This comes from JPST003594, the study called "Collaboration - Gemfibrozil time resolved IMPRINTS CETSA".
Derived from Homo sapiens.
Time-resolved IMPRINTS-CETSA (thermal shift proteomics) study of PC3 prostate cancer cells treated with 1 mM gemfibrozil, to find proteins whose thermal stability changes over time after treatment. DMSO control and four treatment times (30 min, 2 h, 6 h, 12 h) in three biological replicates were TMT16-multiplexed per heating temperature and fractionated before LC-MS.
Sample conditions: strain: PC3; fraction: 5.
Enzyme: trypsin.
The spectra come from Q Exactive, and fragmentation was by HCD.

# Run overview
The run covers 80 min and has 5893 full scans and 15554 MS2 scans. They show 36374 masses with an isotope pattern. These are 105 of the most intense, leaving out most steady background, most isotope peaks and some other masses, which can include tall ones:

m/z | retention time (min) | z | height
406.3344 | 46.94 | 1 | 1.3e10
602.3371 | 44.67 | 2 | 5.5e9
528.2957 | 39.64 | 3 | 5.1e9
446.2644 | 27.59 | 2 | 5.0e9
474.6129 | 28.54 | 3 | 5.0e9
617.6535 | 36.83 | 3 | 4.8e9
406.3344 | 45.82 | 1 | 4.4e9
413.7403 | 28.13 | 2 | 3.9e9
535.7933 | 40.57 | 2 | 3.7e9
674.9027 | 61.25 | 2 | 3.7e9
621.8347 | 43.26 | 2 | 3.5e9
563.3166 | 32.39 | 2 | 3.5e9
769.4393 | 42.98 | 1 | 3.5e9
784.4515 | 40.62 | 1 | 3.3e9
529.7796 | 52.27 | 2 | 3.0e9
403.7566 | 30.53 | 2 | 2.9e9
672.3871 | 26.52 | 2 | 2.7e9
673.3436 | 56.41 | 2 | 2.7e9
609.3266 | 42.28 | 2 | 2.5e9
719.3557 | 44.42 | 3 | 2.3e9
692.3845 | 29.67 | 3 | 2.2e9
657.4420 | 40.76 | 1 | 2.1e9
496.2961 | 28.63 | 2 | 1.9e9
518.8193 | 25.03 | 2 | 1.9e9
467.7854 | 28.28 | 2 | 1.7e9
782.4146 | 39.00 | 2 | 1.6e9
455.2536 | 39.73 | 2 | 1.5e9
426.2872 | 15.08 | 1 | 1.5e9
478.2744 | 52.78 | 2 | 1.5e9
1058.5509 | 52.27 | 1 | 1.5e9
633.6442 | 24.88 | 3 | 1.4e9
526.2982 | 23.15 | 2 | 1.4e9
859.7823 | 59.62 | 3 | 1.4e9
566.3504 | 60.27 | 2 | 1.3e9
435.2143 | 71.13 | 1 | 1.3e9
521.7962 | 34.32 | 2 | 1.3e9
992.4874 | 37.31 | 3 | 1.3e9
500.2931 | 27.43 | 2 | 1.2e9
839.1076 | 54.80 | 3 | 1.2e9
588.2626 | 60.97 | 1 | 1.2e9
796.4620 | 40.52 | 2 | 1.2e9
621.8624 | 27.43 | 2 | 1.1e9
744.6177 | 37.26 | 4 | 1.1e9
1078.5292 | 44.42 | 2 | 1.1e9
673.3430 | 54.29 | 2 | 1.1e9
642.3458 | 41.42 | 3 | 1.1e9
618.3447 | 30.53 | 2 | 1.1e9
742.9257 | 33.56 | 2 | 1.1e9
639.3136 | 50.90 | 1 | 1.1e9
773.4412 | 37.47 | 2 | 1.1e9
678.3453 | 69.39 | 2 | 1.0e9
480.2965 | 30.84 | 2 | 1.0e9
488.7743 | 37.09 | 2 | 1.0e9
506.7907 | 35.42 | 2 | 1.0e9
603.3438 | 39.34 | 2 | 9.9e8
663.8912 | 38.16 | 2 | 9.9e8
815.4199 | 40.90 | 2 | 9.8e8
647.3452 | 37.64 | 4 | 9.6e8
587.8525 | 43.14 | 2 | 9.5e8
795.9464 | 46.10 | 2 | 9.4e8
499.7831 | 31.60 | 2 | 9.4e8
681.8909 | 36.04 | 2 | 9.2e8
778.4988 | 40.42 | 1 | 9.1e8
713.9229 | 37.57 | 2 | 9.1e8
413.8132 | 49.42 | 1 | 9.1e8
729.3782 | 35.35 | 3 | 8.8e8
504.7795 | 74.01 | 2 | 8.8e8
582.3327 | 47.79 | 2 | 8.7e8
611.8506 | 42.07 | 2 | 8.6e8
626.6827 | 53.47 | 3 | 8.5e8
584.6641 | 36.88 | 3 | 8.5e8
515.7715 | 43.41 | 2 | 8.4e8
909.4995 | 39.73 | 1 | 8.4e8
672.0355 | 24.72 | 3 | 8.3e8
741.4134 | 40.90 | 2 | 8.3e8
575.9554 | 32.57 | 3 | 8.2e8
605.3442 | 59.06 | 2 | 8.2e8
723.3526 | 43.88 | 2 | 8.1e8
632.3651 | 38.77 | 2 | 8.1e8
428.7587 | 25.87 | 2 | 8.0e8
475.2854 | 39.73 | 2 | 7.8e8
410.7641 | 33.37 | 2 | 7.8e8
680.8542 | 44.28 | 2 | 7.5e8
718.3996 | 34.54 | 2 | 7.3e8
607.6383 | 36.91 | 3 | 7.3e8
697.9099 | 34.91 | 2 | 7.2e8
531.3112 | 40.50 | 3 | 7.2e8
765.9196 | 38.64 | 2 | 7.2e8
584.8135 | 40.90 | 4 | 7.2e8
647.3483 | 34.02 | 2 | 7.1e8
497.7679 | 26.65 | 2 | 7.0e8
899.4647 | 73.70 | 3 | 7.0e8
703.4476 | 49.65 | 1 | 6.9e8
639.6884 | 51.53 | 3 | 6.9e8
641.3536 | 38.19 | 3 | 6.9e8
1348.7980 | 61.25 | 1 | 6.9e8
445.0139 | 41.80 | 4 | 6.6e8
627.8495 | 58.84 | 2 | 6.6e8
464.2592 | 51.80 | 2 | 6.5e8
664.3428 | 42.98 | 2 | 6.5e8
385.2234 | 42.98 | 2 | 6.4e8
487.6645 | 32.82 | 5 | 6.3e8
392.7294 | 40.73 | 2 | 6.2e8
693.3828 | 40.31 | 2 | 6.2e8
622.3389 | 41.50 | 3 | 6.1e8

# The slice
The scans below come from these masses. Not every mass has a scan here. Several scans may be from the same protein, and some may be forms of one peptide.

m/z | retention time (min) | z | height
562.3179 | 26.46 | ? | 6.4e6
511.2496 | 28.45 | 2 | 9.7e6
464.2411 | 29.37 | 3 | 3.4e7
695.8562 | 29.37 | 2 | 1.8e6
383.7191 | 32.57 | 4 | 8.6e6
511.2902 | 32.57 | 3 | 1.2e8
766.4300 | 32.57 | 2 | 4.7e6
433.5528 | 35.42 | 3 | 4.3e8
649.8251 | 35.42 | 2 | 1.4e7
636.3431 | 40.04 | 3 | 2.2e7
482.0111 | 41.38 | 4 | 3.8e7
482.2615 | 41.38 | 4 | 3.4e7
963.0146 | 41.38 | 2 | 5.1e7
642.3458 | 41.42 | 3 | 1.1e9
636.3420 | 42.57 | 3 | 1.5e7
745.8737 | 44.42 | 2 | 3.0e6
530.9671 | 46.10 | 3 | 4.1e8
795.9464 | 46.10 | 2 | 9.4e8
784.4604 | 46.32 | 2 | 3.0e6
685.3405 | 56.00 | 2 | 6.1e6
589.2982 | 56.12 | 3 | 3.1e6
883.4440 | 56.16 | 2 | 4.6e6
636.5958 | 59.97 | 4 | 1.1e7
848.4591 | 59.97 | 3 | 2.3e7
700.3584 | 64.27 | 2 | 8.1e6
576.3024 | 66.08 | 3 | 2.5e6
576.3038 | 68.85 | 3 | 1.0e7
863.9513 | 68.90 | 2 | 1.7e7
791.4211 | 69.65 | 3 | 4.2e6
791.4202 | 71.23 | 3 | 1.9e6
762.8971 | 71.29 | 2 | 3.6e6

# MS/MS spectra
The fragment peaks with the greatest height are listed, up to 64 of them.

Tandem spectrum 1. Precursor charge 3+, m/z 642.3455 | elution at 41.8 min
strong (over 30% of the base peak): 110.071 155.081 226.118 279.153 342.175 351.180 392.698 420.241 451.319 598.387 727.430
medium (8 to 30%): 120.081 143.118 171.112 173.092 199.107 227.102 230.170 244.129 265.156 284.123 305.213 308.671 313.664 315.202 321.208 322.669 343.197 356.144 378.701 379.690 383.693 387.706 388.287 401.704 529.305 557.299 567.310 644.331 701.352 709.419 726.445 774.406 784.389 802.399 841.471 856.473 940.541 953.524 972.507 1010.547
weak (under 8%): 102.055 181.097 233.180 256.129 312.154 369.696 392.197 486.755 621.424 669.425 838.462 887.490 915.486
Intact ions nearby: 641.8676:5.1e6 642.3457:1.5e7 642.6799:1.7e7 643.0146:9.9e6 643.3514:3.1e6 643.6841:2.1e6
Candidate: [TMTpro]-DHSGTLGPEEFK[TMTpro]
Conf.: 0.99
Protein: Alpha-actinin-1 (ACTN1, P12814)
Annotation:
102.055  imm E
110.071  imm H
120.081  imm F
143.118  int LG-CO
155.081  int GP
171.112  int LG
199.107  int PE-CO
227.102  int PE
279.153  b2++
284.123  int GPE
305.213  whole tag
313.664  b3-H2O++
322.669  b3++
342.175  b4-H2O++
351.180  b4++
356.144  int PEE
392.698  b5-H2O++
401.704  b5++
420.241  b1
451.319  y1
486.755  b7++
529.305  a2
557.299  b2
598.387  y2
644.331  b3
701.352  b4
709.419  y3-H2O
727.430  y3
774.406  a5
784.389  b5-H2O
802.399  b5
838.462  y4-H2O
856.473  y4
887.490  a6
915.486  b6
953.524  y5
972.507  b7
1010.547  y6

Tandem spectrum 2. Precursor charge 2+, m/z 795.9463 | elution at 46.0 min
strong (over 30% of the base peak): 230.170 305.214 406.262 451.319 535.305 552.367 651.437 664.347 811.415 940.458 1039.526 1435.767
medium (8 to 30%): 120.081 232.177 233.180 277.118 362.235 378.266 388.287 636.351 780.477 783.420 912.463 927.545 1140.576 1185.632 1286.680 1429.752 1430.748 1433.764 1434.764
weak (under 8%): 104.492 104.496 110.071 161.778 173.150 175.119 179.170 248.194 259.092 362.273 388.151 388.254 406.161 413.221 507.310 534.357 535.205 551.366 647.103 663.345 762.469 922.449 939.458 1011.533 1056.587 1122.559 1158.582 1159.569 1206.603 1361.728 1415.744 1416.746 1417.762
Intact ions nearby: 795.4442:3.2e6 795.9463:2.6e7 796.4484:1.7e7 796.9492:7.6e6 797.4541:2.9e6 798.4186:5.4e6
Candidate: [TMTpro]-TEEFEVTK[TMTpro]
Conf.: 0.99
Protein: Myeloid-derived growth factor (MYDGF, Q969H8)
Annotation:
120.081  imm F
259.092  int EE
277.118  int EF
305.214  whole tag
378.266  a1
388.151  int EEF-H2O
406.161  int EEF
406.262  b1
451.319  y1
507.310  a2
534.357  y2-H2O
535.205  int EEFE
535.305  b2
552.367  y2
636.351  a3
651.437  y3
664.347  b3
762.469  y4-H2O
780.477  y4
783.420  a4
811.415  b4
912.463  a5
922.449  b5-H2O
927.545  y5
940.458  b5
1011.533  a6
1039.526  b6
1056.587  y6
1122.559  b7-H2O
1140.576  b7
1185.632  y7

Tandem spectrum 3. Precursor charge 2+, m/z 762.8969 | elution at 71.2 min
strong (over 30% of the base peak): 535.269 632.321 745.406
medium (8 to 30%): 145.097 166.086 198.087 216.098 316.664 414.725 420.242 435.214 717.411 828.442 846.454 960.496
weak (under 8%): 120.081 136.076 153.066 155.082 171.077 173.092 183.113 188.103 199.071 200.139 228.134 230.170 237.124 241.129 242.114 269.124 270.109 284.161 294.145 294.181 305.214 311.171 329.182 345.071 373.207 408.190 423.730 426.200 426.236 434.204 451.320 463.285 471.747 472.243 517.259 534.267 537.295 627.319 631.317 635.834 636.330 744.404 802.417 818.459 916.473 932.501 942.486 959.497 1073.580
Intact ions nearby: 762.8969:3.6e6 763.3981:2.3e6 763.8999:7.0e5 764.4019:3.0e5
Candidate: [TMTpro]-DDPLTNLNTAF
Conf.: 0.99
Protein: Alpha-actinin-1 (ACTN1, P12814)
Annotation:
120.081  imm F
145.097  int TA-CO
155.082  int TA-H2O
166.086  y1
173.092  int TA
188.103  int TN-CO
198.087  int TN-H2O
200.139  int NL-CO
216.098  int TN
228.134  int NL
237.124  y2
305.214  whole tag
311.171  int LTN-H2O
329.182  int LTN
420.242  b1
426.236  int PLTN
434.204  y4-H2O
517.259  b2-H2O
535.269  b2
632.321  b3
717.411  a4
745.406  b4
818.459  a5
828.442  b5-H2O
846.454  b5
932.501  a6
942.486  b6-H2O
960.496  b6
1073.580  b7

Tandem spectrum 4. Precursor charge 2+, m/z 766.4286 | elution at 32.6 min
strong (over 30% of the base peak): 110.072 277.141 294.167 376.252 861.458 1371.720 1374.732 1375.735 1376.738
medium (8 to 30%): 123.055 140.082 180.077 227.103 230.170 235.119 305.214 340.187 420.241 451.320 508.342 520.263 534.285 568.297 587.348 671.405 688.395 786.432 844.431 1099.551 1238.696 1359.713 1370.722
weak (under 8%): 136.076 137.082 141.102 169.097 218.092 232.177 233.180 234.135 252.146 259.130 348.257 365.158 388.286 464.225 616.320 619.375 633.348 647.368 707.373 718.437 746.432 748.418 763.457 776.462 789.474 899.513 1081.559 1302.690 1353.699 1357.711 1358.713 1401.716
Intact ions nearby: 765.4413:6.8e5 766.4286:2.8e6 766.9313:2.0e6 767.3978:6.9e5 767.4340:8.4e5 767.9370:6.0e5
Candidate: HRPELIDYGK[TMTpro]
Conf.: 0.99
Protein: Alpha-actinin-1 (ACTN1, P12814)
Annotation:
110.072  imm H
136.076  imm Y
227.103  int PE
277.141  b2-NH3
294.167  b2
305.214  whole tag
340.187  int PEL
451.320  y1
508.342  y2
520.263  b4
568.297  int PELID
616.320  b5-NH3
633.348  b5
671.405  y3
718.437  a6
746.432  b6
786.432  y4
844.431  b7-NH3
861.458  b7
899.513  y5
1238.696  y8

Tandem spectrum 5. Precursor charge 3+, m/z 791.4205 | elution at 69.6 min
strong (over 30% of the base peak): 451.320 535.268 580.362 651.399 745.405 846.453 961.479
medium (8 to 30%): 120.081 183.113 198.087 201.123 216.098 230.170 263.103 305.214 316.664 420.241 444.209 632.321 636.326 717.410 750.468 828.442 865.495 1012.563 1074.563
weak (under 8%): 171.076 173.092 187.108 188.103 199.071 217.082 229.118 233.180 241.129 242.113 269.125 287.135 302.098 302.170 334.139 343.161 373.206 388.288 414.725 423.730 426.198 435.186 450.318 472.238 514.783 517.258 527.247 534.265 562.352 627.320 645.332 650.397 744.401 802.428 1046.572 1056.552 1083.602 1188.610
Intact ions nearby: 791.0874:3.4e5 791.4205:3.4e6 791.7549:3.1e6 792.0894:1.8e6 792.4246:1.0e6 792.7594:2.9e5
Compared with scan 3, this peptide measures about 847.46 Da heavier. The peaks in common include scan 3's b1, b2, b3, b4 and b5.
Candidate: [TMTpro]-DDPLTN[Deamidated]LNTAFDVAEK[TMTpro]
Conf.: 0.99
Protein: Alpha-actinin-1 (ACTN1, P12814)
Annotation:
120.081  imm F
173.092  int TA
188.103  int NT-CO
198.087  int NT-H2O
199.071  int TN[Deamidated]-H2O
201.123  int N[Deamidated]L-CO
216.098  int NT
217.082  int TN[Deamidated]
229.118  int N[Deamidated]L
263.103  int FD
269.125  int NTA-H2O
287.135  int NTA
305.214  whole tag
334.139  int AFD
343.161  int N[Deamidated]LN
420.241  b1
435.186  int TAFD
444.209  int TN[Deamidated]LN
451.320  y1
517.258  b2-H2O
535.268  b2
562.352  y2-H2O
580.362  y2
632.321  b3
651.399  y3
717.410  a4
745.405  b4
750.468  y4
828.442  b5-H2O
846.453  b5
865.495  y5
961.479  b6
1012.563  y6
1046.572  a7
1056.552  b7-H2O
1074.563  b7
1083.602  y7
1188.610  b8

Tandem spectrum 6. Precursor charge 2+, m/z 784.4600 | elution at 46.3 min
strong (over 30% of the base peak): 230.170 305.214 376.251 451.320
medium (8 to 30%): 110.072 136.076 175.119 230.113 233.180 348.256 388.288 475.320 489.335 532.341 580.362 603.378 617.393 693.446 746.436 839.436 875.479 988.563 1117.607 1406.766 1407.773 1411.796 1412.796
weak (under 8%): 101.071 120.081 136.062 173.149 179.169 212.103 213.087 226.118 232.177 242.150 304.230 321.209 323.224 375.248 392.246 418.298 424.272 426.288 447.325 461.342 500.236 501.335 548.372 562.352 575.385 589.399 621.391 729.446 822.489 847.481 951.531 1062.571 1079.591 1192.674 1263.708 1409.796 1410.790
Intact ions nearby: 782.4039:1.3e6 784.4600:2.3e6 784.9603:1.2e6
Candidate: [TMTpro]-ALQEEIEK[TMTpro]
Conf.: 0.45
Runners-up: [TMTpro]-ALQEIEEK[TMTpro] 0.30
Annotation under the best match:
101.071  imm Q
242.150  int LQ
305.214  whole tag
348.256  a1
376.251  b1
451.320  y1
461.342  a2
489.335  b2
500.236  int LQEE
562.352  y2-H2O
580.362  y2
589.399  a3
617.393  b3
693.446  y3
746.436  b4
822.489  y4
847.481  a5
875.479  b5
951.531  y5
988.563  b6
1062.571  y6-NH3
1079.591  y6
1117.607  b7
1192.674  y7

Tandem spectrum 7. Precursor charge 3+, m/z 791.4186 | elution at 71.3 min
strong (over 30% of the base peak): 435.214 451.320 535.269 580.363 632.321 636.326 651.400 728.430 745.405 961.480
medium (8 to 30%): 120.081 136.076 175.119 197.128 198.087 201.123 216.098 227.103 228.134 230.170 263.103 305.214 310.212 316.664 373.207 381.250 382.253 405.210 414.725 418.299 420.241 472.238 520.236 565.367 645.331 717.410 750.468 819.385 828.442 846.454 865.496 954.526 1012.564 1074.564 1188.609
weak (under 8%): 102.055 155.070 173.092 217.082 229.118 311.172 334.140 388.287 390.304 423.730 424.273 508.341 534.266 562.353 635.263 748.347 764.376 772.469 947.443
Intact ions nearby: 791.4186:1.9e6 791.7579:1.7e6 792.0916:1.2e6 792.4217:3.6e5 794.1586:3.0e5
The same precursor as scan 5, but 2 min later. The peaks in common include that scan's b7, b8, y1, y2, y3, y4, y5 and y6.
Candidate: [TMTpro]-DDPLTN[Deamidated]LNTAFDVAEK[TMTpro]
Conf.: 0.99
Protein: Alpha-actinin-1 (ACTN1, P12814)
Annotation:
102.055  imm E
120.081  imm F
173.092  int TA
198.087  int NT-H2O
201.123  int N[Deamidated]L-CO
216.098  int NT
217.082  int TN[Deamidated]
228.134  int LN
229.118  int N[Deamidated]L
263.103  int FD
305.214  whole tag
334.140  int AFD
420.241  b1
451.320  y1
535.269  b2
562.353  y2-H2O
580.363  y2
632.321  b3
651.400  y3
717.410  a4
745.405  b4
750.468  y4
828.442  b5-H2O
846.454  b5
865.496  y5
961.480  b6
1012.564  y6
1074.564  b7
1188.609  b8

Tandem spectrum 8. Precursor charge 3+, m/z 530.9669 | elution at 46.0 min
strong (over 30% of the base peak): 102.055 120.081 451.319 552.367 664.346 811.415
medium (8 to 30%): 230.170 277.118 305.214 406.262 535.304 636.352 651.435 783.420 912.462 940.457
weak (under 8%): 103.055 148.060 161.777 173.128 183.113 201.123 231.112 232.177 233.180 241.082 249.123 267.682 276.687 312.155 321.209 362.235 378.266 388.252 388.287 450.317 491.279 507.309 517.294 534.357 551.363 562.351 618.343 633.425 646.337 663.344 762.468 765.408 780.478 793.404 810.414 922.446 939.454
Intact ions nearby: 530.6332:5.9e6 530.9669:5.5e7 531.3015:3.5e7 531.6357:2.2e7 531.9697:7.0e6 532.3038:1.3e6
Same neutral mass as scan 2, at another charge and at about the same time. The peaks in common include scan 2's b2, b3, b4, b5, y1, y2, y3 and y4.
Candidate: [TMTpro]-TEEFEVTK[TMTpro]
Conf.: 0.99
Protein: Myeloid-derived growth factor (MYDGF, Q969H8)
Annotation:
102.055  imm E
120.081  imm F
173.128  int VT-CO
183.113  int VT-H2O
201.123  int VT
249.123  int EF-CO
267.682  y2-H2O++
276.687  y2++
277.118  int EF
305.214  whole tag
378.266  a1
406.262  b1
451.319  y1
507.309  a2
517.294  b2-H2O
534.357  y2-H2O
535.304  b2
552.367  y2
633.425  y3-H2O
636.352  a3
646.337  b3-H2O
651.435  y3
664.346  b3
762.468  y4-H2O
780.478  y4
783.420  a4
793.404  b4-H2O
811.415  b4
912.462  a5
922.446  b5-H2O
940.457  b5

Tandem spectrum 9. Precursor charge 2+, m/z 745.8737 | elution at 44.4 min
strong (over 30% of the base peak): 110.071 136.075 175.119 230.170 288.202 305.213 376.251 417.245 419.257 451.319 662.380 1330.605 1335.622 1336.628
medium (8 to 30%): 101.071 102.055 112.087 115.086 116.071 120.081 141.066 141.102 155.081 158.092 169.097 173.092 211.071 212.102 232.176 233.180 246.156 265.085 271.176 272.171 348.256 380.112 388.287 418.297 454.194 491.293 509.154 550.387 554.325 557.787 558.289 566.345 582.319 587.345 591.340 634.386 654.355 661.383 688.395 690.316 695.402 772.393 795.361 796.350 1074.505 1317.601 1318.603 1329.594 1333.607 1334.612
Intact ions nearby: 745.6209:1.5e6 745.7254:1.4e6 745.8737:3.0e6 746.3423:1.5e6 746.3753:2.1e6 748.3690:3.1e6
Candidate: [TMTpro]-NYITM[Dioxidation]DELR
Conf.: 0.85
Protein: Alpha-actinin-1 (ACTN1, P12814)
Annotation:
102.055  imm E
112.087  imm R-NH3
136.075  imm Y
158.092  y1-NH3
175.119  y1
271.176  y2-NH3
288.202  y2
305.213  whole tag
380.112  int TM[Dioxidation]D
417.245  y3
419.257  b1
509.154  int TM[Dioxidation]DE
554.325  a2
582.319  b2
695.402  b3
796.350  y6
1074.505  b6

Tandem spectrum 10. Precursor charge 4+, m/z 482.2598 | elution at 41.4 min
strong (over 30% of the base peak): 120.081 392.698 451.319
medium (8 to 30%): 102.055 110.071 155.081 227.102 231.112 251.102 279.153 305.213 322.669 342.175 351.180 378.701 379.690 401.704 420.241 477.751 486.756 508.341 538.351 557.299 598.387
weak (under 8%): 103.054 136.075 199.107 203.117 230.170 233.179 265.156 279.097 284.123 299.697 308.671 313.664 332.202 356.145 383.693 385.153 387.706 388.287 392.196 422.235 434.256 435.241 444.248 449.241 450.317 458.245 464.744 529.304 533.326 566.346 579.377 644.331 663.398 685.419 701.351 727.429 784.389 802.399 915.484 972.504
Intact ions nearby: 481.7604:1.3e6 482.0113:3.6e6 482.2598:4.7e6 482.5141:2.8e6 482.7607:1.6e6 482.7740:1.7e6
Candidate: [TMTpro]-DHSGTLGPEEFK[TMTpro] selected as M+1
Conf.: 0.90
Protein: Alpha-actinin-1 (ACTN1, P12814)
Annotation:
102.055  imm E
110.071  imm H
120.081  imm F
155.081  int GP
199.107  int PE-CO
227.102  int PE
279.153  b2++
284.123  int GPE
299.697  y2++
305.213  whole tag
313.664  b3-H2O++
322.669  b3++
342.175  b4-H2O++
351.180  b4++
356.145  int PEE
392.698  b5-H2O++
401.704  b5++
420.241  b1
449.241  b6-H2O++
451.319  y1
458.245  b6++
477.751  prec-NH3++++
486.756  b7++
529.304  a2
557.299  b2
598.387  y2
644.331  b3
701.351  b4
727.429  y3
784.389  b5-H2O
802.399  b5
915.484  b6
972.504  b7

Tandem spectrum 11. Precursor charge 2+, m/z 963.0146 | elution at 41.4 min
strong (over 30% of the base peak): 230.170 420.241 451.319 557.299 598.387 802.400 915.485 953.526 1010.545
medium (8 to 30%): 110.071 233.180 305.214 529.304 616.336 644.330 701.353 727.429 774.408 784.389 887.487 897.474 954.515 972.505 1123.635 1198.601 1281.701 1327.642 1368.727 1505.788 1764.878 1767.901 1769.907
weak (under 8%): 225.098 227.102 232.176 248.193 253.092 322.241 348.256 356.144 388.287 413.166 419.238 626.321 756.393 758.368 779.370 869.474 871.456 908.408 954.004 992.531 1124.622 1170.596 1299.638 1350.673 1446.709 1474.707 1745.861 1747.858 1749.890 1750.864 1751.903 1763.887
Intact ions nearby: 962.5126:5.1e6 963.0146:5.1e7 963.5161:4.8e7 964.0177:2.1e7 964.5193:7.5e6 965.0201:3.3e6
The same neutral mass as scan 1, at another charge and at about the same time. Shared peaks include that scan's b5, b6, b7, y1, y2, y3, y5 and y6.
Candidate: [TMTpro]-DHSGTLGPEEFK[TMTpro]
Conf.: 0.99
Protein: Alpha-actinin-1 (ACTN1, P12814)
Annotation:
110.071  imm H
225.098  int HS
227.102  int PE
305.214  whole tag
356.144  int PEE
413.166  int GPEE
420.241  b1
451.319  y1
529.304  a2
557.299  b2
598.387  y2
616.336  a3
626.321  b3-H2O
644.330  b3
701.353  b4
727.429  y3
774.408  a5
784.389  b5-H2O
802.400  b5
887.487  a6
897.474  b6-H2O
915.485  b6
953.526  y5
954.004  prec-H2O++
972.505  b7
992.531  y6-H2O
1010.545  y6
1123.635  y7
1198.601  b9
1281.701  y9
1327.642  b10
1368.727  y10
1446.709  a11
1474.707  b11
1505.788  y11

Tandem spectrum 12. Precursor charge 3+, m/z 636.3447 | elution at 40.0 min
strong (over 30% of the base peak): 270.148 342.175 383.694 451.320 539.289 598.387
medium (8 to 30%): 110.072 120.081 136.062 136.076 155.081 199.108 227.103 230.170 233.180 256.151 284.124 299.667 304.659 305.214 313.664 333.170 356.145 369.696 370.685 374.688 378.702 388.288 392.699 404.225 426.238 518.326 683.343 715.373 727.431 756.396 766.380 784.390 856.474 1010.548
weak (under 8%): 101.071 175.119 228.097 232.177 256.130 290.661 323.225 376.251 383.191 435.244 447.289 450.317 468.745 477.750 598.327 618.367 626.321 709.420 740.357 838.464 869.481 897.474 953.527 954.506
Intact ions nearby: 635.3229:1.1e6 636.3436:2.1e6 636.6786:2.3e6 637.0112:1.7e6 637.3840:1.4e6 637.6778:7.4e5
Relative to scan 11, this peptide measures about 18.00 Da lighter. Shared peaks include scan 11's y1, y2, y3, y5 and y6. Moved by the same mass: scan 11's b2 to 539.289, b3 to 626.321, b4 to 683.343, b5 to 784.390, b6 to 897.474.
Candidate: [TMTpro]-D[Dehydrated]HSGTLGPEEFK[TMTpro]
Conf.: 0.85
Protein: Alpha-actinin-1 (ACTN1, P12814)
Annotation:
110.072  imm H
120.081  imm F
155.081  int GP
199.108  int PE-CO
227.103  int PE
270.148  b2++
284.124  int GPE
304.659  b3-H2O++
305.214  whole tag
313.664  b3++
333.170  b4-H2O++
342.175  b4++
356.145  int PEE
383.694  b5-H2O++
392.699  b5++
451.320  y1
468.745  b7-H2O++
477.750  b7++
539.289  b2
598.327  a3
598.387  y2
626.321  b3
683.343  b4
709.420  y3-H2O
727.431  y3
756.396  a5
766.380  b5-H2O
784.390  b5
838.464  y4-H2O
856.474  y4
869.481  a6
897.474  b6
953.527  y5
1010.548  y6

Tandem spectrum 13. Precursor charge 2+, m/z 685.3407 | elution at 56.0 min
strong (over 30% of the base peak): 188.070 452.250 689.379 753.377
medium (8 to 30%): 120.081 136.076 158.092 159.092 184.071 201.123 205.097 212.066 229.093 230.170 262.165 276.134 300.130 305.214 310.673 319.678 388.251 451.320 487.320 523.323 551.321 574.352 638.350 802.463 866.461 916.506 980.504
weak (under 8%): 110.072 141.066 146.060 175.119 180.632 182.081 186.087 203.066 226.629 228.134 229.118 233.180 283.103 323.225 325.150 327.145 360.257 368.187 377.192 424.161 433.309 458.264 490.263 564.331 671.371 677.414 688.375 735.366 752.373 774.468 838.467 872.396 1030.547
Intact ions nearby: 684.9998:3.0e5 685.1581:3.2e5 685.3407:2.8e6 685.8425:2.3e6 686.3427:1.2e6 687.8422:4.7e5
Candidate: [TMTpro]-M[Oxidation]VSDINNAW
Conf.: 0.99
Protein: Alpha-actinin-1 (ACTN1, P12814)
Annotation:
159.092  imm W
205.097  y1
276.134  y2
300.130  int NNA
305.214  whole tag
452.250  b1
487.320  b2-CH4SO
523.323  a2
551.321  b2
574.352  b3-CH4SO
638.350  b3
689.379  b4-CH4SO
735.366  b4-H2O
753.377  b4
802.463  b5-CH4SO
838.467  a5
866.461  b5
916.506  b6-CH4SO
980.504  b6
1030.547  b7-CH4SO

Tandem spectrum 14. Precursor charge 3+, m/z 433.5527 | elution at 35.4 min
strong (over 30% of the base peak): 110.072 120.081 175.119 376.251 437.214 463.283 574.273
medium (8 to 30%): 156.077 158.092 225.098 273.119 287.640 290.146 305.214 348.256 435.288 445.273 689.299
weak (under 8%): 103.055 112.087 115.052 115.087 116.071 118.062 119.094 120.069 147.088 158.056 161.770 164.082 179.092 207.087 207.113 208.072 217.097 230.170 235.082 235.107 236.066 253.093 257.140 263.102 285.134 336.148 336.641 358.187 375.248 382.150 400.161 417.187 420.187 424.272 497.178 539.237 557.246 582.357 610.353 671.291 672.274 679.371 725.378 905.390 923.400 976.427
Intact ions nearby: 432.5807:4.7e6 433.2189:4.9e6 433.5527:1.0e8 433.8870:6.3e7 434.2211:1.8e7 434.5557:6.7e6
Candidate: [TMTpro]-ASFN[Deamidated]HFDR
Conf.: 0.99
Protein: Alpha-actinin-1 (ACTN1, P12814) (or a close relative)
Annotation:
110.072  imm H
112.087  imm R-NH3
120.081  imm F
158.092  y1-NH3
175.119  y1
207.113  int SF-CO
217.097  int SF-H2O
225.098  int N[Deamidated]H-CO
235.107  int SF
253.093  int N[Deamidated]H
257.140  int HF-CO
263.102  int FN[Deamidated]
273.119  y2-NH3
285.134  int HF
287.640  y4++
290.146  y2
305.214  whole tag
336.148  y5-H2O++
336.641  y5-NH3++
348.256  a1
376.251  b1
400.161  int FN[Deamidated]H
420.187  y3-NH3
435.288  a2
437.214  y3
445.273  b2-H2O
463.283  b2
557.246  y4-NH3
574.273  y4
582.357  a3
610.353  b3
671.291  y5-H2O
672.274  y5-NH3
689.299  y5
725.378  b4
905.390  y7-H2O
923.400  y7

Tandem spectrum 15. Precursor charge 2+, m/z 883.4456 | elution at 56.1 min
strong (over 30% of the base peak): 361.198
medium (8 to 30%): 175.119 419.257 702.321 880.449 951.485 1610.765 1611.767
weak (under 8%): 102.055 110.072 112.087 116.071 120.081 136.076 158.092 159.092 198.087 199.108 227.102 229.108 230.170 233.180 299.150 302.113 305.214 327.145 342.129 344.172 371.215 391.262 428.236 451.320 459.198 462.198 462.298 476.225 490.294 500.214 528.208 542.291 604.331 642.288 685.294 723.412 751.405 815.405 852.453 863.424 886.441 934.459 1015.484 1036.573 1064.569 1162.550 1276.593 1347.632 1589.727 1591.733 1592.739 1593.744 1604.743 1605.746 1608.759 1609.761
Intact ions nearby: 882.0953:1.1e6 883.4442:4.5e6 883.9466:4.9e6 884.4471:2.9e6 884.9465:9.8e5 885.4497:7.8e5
Candidate: [TMTpro]-NANFEALPEDWR
Conf.: 0.99
Protein: Formin-binding protein 4 (FNBP4, Q8N3X1)
Annotation:
102.055  imm E
112.087  imm R-NH3
120.081  imm F
158.092  y1-NH3
159.092  imm W
175.119  y1
199.108  int PE-CO
227.102  int PE
302.113  int DW
305.214  whole tag
342.129  int PED
344.172  y2-NH3
361.198  y2
391.262  a1
419.257  b1
459.198  y3-NH3
462.198  int ANFE
462.298  a2
476.225  y3
490.294  b2
528.208  int PEDW
604.331  b3
685.294  y5-NH3
702.321  y5
723.412  a4
751.405  b4
815.405  y6
852.453  a5
863.424  b5-NH3
880.449  b5
886.441  y7
934.459  b6-NH3
951.485  b6
1015.484  y8
1036.573  a7
1064.569  b7
1162.550  y9
1276.593  y10
1347.632  y11

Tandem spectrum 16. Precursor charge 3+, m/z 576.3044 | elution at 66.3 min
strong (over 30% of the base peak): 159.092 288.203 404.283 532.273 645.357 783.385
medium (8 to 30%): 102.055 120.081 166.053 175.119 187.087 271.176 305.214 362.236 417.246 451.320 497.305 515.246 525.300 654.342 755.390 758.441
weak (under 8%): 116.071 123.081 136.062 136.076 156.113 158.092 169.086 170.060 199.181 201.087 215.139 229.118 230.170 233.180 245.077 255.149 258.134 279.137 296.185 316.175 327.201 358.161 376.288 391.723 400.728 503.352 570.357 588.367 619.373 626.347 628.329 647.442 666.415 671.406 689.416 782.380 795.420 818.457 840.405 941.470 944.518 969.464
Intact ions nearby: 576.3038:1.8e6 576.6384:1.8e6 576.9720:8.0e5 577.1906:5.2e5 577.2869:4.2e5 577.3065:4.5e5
Candidate: [TMTpro]-GYEEWLLN[Deamidated]EIR
Conf.: 0.99
Protein: Alpha-actinin-1 (ACTN1, P12814) (or a close relative)
Annotation:
102.055  imm E
136.076  imm Y
158.092  y1-NH3
159.092  imm W
175.119  y1
229.118  int LN[Deamidated]
245.077  int N[Deamidated]E
271.176  y2-NH3
288.203  y2
305.214  whole tag
358.161  int LN[Deamidated]E
362.236  b1
417.246  y3
497.305  a2
515.246  y4-NH3
525.300  b2
532.273  y4
626.347  a3
628.329  y5-NH3
645.357  y5
654.342  b3
755.390  a4
758.441  y6
783.385  b4
941.470  a5
944.518  y7
969.464  b5

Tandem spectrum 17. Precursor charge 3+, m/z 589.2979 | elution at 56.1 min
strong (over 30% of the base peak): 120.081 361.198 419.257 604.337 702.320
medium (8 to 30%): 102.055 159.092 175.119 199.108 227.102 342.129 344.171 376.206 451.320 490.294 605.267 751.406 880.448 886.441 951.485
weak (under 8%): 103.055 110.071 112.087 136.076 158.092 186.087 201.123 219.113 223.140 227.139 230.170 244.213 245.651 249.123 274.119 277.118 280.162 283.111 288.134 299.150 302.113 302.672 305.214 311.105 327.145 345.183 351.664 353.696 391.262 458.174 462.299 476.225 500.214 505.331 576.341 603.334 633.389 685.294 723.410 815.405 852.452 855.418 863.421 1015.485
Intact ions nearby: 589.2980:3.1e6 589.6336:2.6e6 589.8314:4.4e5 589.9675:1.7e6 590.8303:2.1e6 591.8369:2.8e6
The same neutral mass as scan 15, at another charge and at about the same time. Recurring here: scan 15's b6, y1, y2, y3, y5, y6, y7 and y8.
Candidate: [TMTpro]-NANFEALPEDWR
Conf.: 0.99
Protein: Formin-binding protein 4 (FNBP4, Q8N3X1)
Annotation:
102.055  imm E
112.087  imm R-NH3
120.081  imm F
158.092  y1-NH3
159.092  imm W
175.119  y1
186.087  int AN
199.108  int PE-CO
227.102  int PE
249.123  int FE-CO
274.119  int DW-CO
277.118  int FE
302.113  int DW
305.214  whole tag
342.129  int PED
344.171  y2-NH3
351.664  y5++
361.198  y2
391.262  a1
419.257  b1
462.299  a2
476.225  y3
490.294  b2
576.341  a3
604.337  b3
605.267  y4
685.294  y5-NH3
702.320  y5
723.410  a4
751.406  b4
815.405  y6
852.452  a5
863.421  b5-NH3
880.448  b5
886.441  y7
951.485  b6
1015.485  y8

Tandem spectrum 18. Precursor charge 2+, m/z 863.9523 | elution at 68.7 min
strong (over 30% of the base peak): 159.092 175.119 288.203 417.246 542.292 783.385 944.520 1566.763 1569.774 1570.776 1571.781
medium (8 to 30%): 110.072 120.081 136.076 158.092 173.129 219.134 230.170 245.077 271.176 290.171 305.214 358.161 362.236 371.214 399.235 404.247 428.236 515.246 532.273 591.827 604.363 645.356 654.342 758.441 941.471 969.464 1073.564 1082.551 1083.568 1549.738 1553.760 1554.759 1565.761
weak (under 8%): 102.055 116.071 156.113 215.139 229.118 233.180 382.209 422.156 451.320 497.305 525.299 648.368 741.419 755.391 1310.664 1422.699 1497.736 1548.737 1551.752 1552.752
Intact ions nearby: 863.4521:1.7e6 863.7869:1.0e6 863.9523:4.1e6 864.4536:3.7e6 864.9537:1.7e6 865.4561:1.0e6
The same neutral mass as scan 16, at another charge, but 2 min later. Shared peaks include scan 16's b5, y1, y2, y3, y4, y5, y6 and y7.
Candidate: [TMTpro]-GYEEWLLN[Deamidated]EIR
Conf.: 0.99
Protein: Alpha-actinin-1 (ACTN1, P12814) (or a close relative)
Annotation:
102.055  imm E
136.076  imm Y
158.092  y1-NH3
159.092  imm W
175.119  y1
229.118  int LN[Deamidated]
245.077  int N[Deamidated]E
271.176  y2-NH3
288.203  y2
305.214  whole tag
358.161  int LN[Deamidated]E
362.236  b1
371.214  y6-NH3++
399.235  y3-H2O
417.246  y3
422.156  int YEE
497.305  a2
515.246  y4-NH3
525.299  b2
532.273  y4
645.356  y5
654.342  b3
741.419  y6-NH3
755.391  a4
758.441  y6
783.385  b4
941.471  a5
944.520  y7
969.464  b5
1073.564  y8
1082.551  b6
1310.664  b8

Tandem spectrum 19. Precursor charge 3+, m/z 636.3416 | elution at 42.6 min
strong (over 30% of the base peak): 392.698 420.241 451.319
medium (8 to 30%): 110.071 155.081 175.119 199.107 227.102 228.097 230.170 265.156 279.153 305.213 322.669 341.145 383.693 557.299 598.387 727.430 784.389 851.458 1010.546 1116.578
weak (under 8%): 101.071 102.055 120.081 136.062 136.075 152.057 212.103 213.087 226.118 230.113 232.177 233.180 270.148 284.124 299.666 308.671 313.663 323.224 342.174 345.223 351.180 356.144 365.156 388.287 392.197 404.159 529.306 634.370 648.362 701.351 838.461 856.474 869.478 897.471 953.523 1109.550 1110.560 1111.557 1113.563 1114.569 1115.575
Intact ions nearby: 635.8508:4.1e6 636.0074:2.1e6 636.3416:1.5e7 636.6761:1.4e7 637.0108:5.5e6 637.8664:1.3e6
Same precursor as scan 12, but 3 min later. A modification may sit on another residue here, which would move the fragments between the two sites. Recurring here: that scan's b5++, b6, y1, y2, y3, y4, y5 and y6.
Candidate: [TMTpro]-DHSGT[Dehydrated]LGPEEFK[TMTpro]
Conf.: 0.85
Runners-up: [TMTpro]-DHS[Dehydrated]GTLGPEEFK[TMTpro] 0.05
Protein: Alpha-actinin-1 (ACTN1, P12814)
Annotation under the best match:
102.055  imm E
110.071  imm H
120.081  imm F
155.081  int GP
199.107  int PE-CO
227.102  int PE
228.097  int SGT[Dehydrated]
270.148  b2-H2O++
279.153  b2++
284.124  int GPE
305.213  whole tag
313.663  b3-H2O++
322.669  b3++
342.174  b4-H2O++
351.180  b4++
356.144  int PEE
365.156  int HSGT[Dehydrated]
383.693  b5-H2O++
392.698  b5++
420.241  b1
451.319  y1
529.306  a2
557.299  b2
598.387  y2
701.351  b4
727.430  y3
784.389  b5
838.461  y4-H2O
856.474  y4
869.478  a6
897.471  b6
953.523  y5
1010.546  y6

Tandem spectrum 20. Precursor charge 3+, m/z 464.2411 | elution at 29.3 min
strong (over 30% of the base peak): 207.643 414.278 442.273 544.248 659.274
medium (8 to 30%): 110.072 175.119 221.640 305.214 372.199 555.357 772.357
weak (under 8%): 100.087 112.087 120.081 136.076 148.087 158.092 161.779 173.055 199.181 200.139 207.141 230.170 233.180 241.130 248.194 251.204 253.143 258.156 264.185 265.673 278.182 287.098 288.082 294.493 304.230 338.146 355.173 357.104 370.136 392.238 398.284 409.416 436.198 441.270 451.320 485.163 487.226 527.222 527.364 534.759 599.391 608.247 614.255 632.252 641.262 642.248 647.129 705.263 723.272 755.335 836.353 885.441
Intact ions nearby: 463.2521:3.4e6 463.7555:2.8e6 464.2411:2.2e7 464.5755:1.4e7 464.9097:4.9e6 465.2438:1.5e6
Candidate: [TMTpro]-HLLN[Deamidated]GDNM[Oxidation]R
Conf.: 0.99
Protein: Presequence protease, mitochondrial (PITRM1, Q5JRX3)
Annotation:
110.072  imm H
112.087  imm R-NH3
158.092  y1-NH3
173.055  int N[Deamidated]G
175.119  y1
221.640  b1++
258.156  y2-CH4SO
278.182  b2++
287.098  int GDN
288.082  int N[Deamidated]GD
305.214  whole tag
372.199  y3-CH4SO
392.238  b4++
414.278  a1
436.198  y3
442.273  b1
487.226  y4-CH4SO
527.364  a2
544.248  y5-CH4SO
555.357  b2
608.247  y5
659.274  y6-CH4SO
705.263  y6-H2O
723.272  y6
772.357  y7-CH4SO
836.353  y7
885.441  y8-CH4SO

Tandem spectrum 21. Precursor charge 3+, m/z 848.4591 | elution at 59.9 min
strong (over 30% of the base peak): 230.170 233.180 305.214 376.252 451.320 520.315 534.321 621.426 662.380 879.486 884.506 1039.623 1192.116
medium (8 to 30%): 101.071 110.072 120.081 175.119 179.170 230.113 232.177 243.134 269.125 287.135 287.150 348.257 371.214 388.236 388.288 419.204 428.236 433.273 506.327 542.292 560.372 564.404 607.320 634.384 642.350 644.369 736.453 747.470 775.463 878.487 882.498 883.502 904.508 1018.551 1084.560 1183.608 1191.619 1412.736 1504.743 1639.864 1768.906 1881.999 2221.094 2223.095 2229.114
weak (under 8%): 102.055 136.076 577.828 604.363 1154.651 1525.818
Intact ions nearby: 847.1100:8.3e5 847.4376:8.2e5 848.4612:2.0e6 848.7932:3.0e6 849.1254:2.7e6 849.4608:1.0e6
Candidate: [TMTpro]-AGTQIENIEEDFRDGLK[TMTpro]
Conf.: 0.99
Protein: Alpha-actinin-1 (ACTN1, P12814)
Annotation:
101.071  imm Q
102.055  imm E
120.081  imm F
230.113  int TQ
243.134  int IE
269.125  int GTQ-H2O
287.135  int GTQ
305.214  whole tag
348.257  a1
376.252  b1
419.204  int DFR
433.273  b2
451.320  y1
506.327  a3
520.315  y6++
534.321  b3
564.404  y2
577.828  y7++
621.426  y3
634.384  a4
642.350  y8++
644.369  b4-H2O
662.380  b4
736.453  y4
747.470  a5
775.463  b5
904.508  b6
1018.551  b7
1039.623  y6
1084.560  y16++
1154.651  y7
1412.736  y9
1504.743  b11
1525.818  y10
1639.864  y11
1768.906  y12
1881.999  y13

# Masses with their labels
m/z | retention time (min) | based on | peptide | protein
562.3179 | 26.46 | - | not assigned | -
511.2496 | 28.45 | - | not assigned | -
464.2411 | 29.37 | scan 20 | [TMTpro]-HLLN[Deamidated]GDNM[Oxidation]R | PITRM1
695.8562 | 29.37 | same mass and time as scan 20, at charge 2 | [TMTpro]-HLLN[Deamidated]GDNM[Oxidation]R | PITRM1
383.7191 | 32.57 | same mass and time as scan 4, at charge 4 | HRPELIDYGK[TMTpro] | ACTN1
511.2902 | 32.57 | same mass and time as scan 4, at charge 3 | HRPELIDYGK[TMTpro] | ACTN1
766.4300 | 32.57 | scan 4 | HRPELIDYGK[TMTpro] | ACTN1
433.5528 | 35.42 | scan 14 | [TMTpro]-ASFN[Deamidated]HFDR | ACTN1 (or a close relative)
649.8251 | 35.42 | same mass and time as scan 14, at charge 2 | [TMTpro]-ASFN[Deamidated]HFDR | ACTN1 (or a close relative)
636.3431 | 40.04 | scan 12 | [TMTpro]-D[Dehydrated]HSGTLGPEEFK[TMTpro] | ACTN1
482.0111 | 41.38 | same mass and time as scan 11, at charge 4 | [TMTpro]-DHSGTLGPEEFK[TMTpro] | ACTN1
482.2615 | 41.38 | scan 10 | [TMTpro]-DHSGTLGPEEFK[TMTpro] selected as M+1 | ACTN1
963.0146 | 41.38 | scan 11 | [TMTpro]-DHSGTLGPEEFK[TMTpro] | ACTN1
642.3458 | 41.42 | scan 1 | [TMTpro]-DHSGTLGPEEFK[TMTpro] | ACTN1
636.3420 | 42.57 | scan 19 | [TMTpro]-DHSGT[Dehydrated]LGPEEFK[TMTpro] (site uncertain) | ACTN1
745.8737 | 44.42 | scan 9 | [TMTpro]-NYITM[Dioxidation]DELR | ACTN1
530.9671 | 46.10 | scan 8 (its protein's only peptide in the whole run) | [TMTpro]-TEEFEVTK[TMTpro] | MYDGF (rests on one peptide)
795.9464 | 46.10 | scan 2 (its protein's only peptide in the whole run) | [TMTpro]-TEEFEVTK[TMTpro] | MYDGF (rests on one peptide)
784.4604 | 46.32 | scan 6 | [TMTpro]-ALQEEIEK[TMTpro] (only a guess) | -
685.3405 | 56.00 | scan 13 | [TMTpro]-M[Oxidation]VSDINNAW | ACTN1
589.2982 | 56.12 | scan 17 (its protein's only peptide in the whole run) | [TMTpro]-NANFEALPEDWR | FNBP4 (rests on one peptide)
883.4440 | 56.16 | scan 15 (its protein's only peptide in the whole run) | [TMTpro]-NANFEALPEDWR | FNBP4 (rests on one peptide)
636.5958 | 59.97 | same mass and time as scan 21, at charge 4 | [TMTpro]-AGTQIENIEEDFRDGLK[TMTpro] | ACTN1
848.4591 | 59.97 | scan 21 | [TMTpro]-AGTQIENIEEDFRDGLK[TMTpro] | ACTN1
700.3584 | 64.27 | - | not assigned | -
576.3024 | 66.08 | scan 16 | [TMTpro]-GYEEWLLN[Deamidated]EIR | ACTN1 (or a close relative)
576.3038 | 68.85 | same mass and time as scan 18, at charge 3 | [TMTpro]-GYEEWLLN[Deamidated]EIR | ACTN1 (or a close relative)
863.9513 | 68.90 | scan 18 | [TMTpro]-GYEEWLLN[Deamidated]EIR | ACTN1 (or a close relative)
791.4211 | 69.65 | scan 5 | [TMTpro]-DDPLTN[Deamidated]LNTAFDVAEK[TMTpro] | ACTN1
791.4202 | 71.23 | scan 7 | [TMTpro]-DDPLTN[Deamidated]LNTAFDVAEK[TMTpro] | ACTN1
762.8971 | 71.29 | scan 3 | [TMTpro]-DDPLTNLNTAF | ACTN1

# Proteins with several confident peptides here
- Scans 1, 3, 4, 5, 7, 9, 10, 11, 12, 13, 14, 16, 18, 19 and 21: 9 peptides of Alpha-actinin-1 (ACTN1, P12814). These scans cover residues 48-64, 186-195, 199-214, 360-368, 377-387, 753-772 and 841-849 of its 892 residues. 2 of the peptides could also come from a close relative.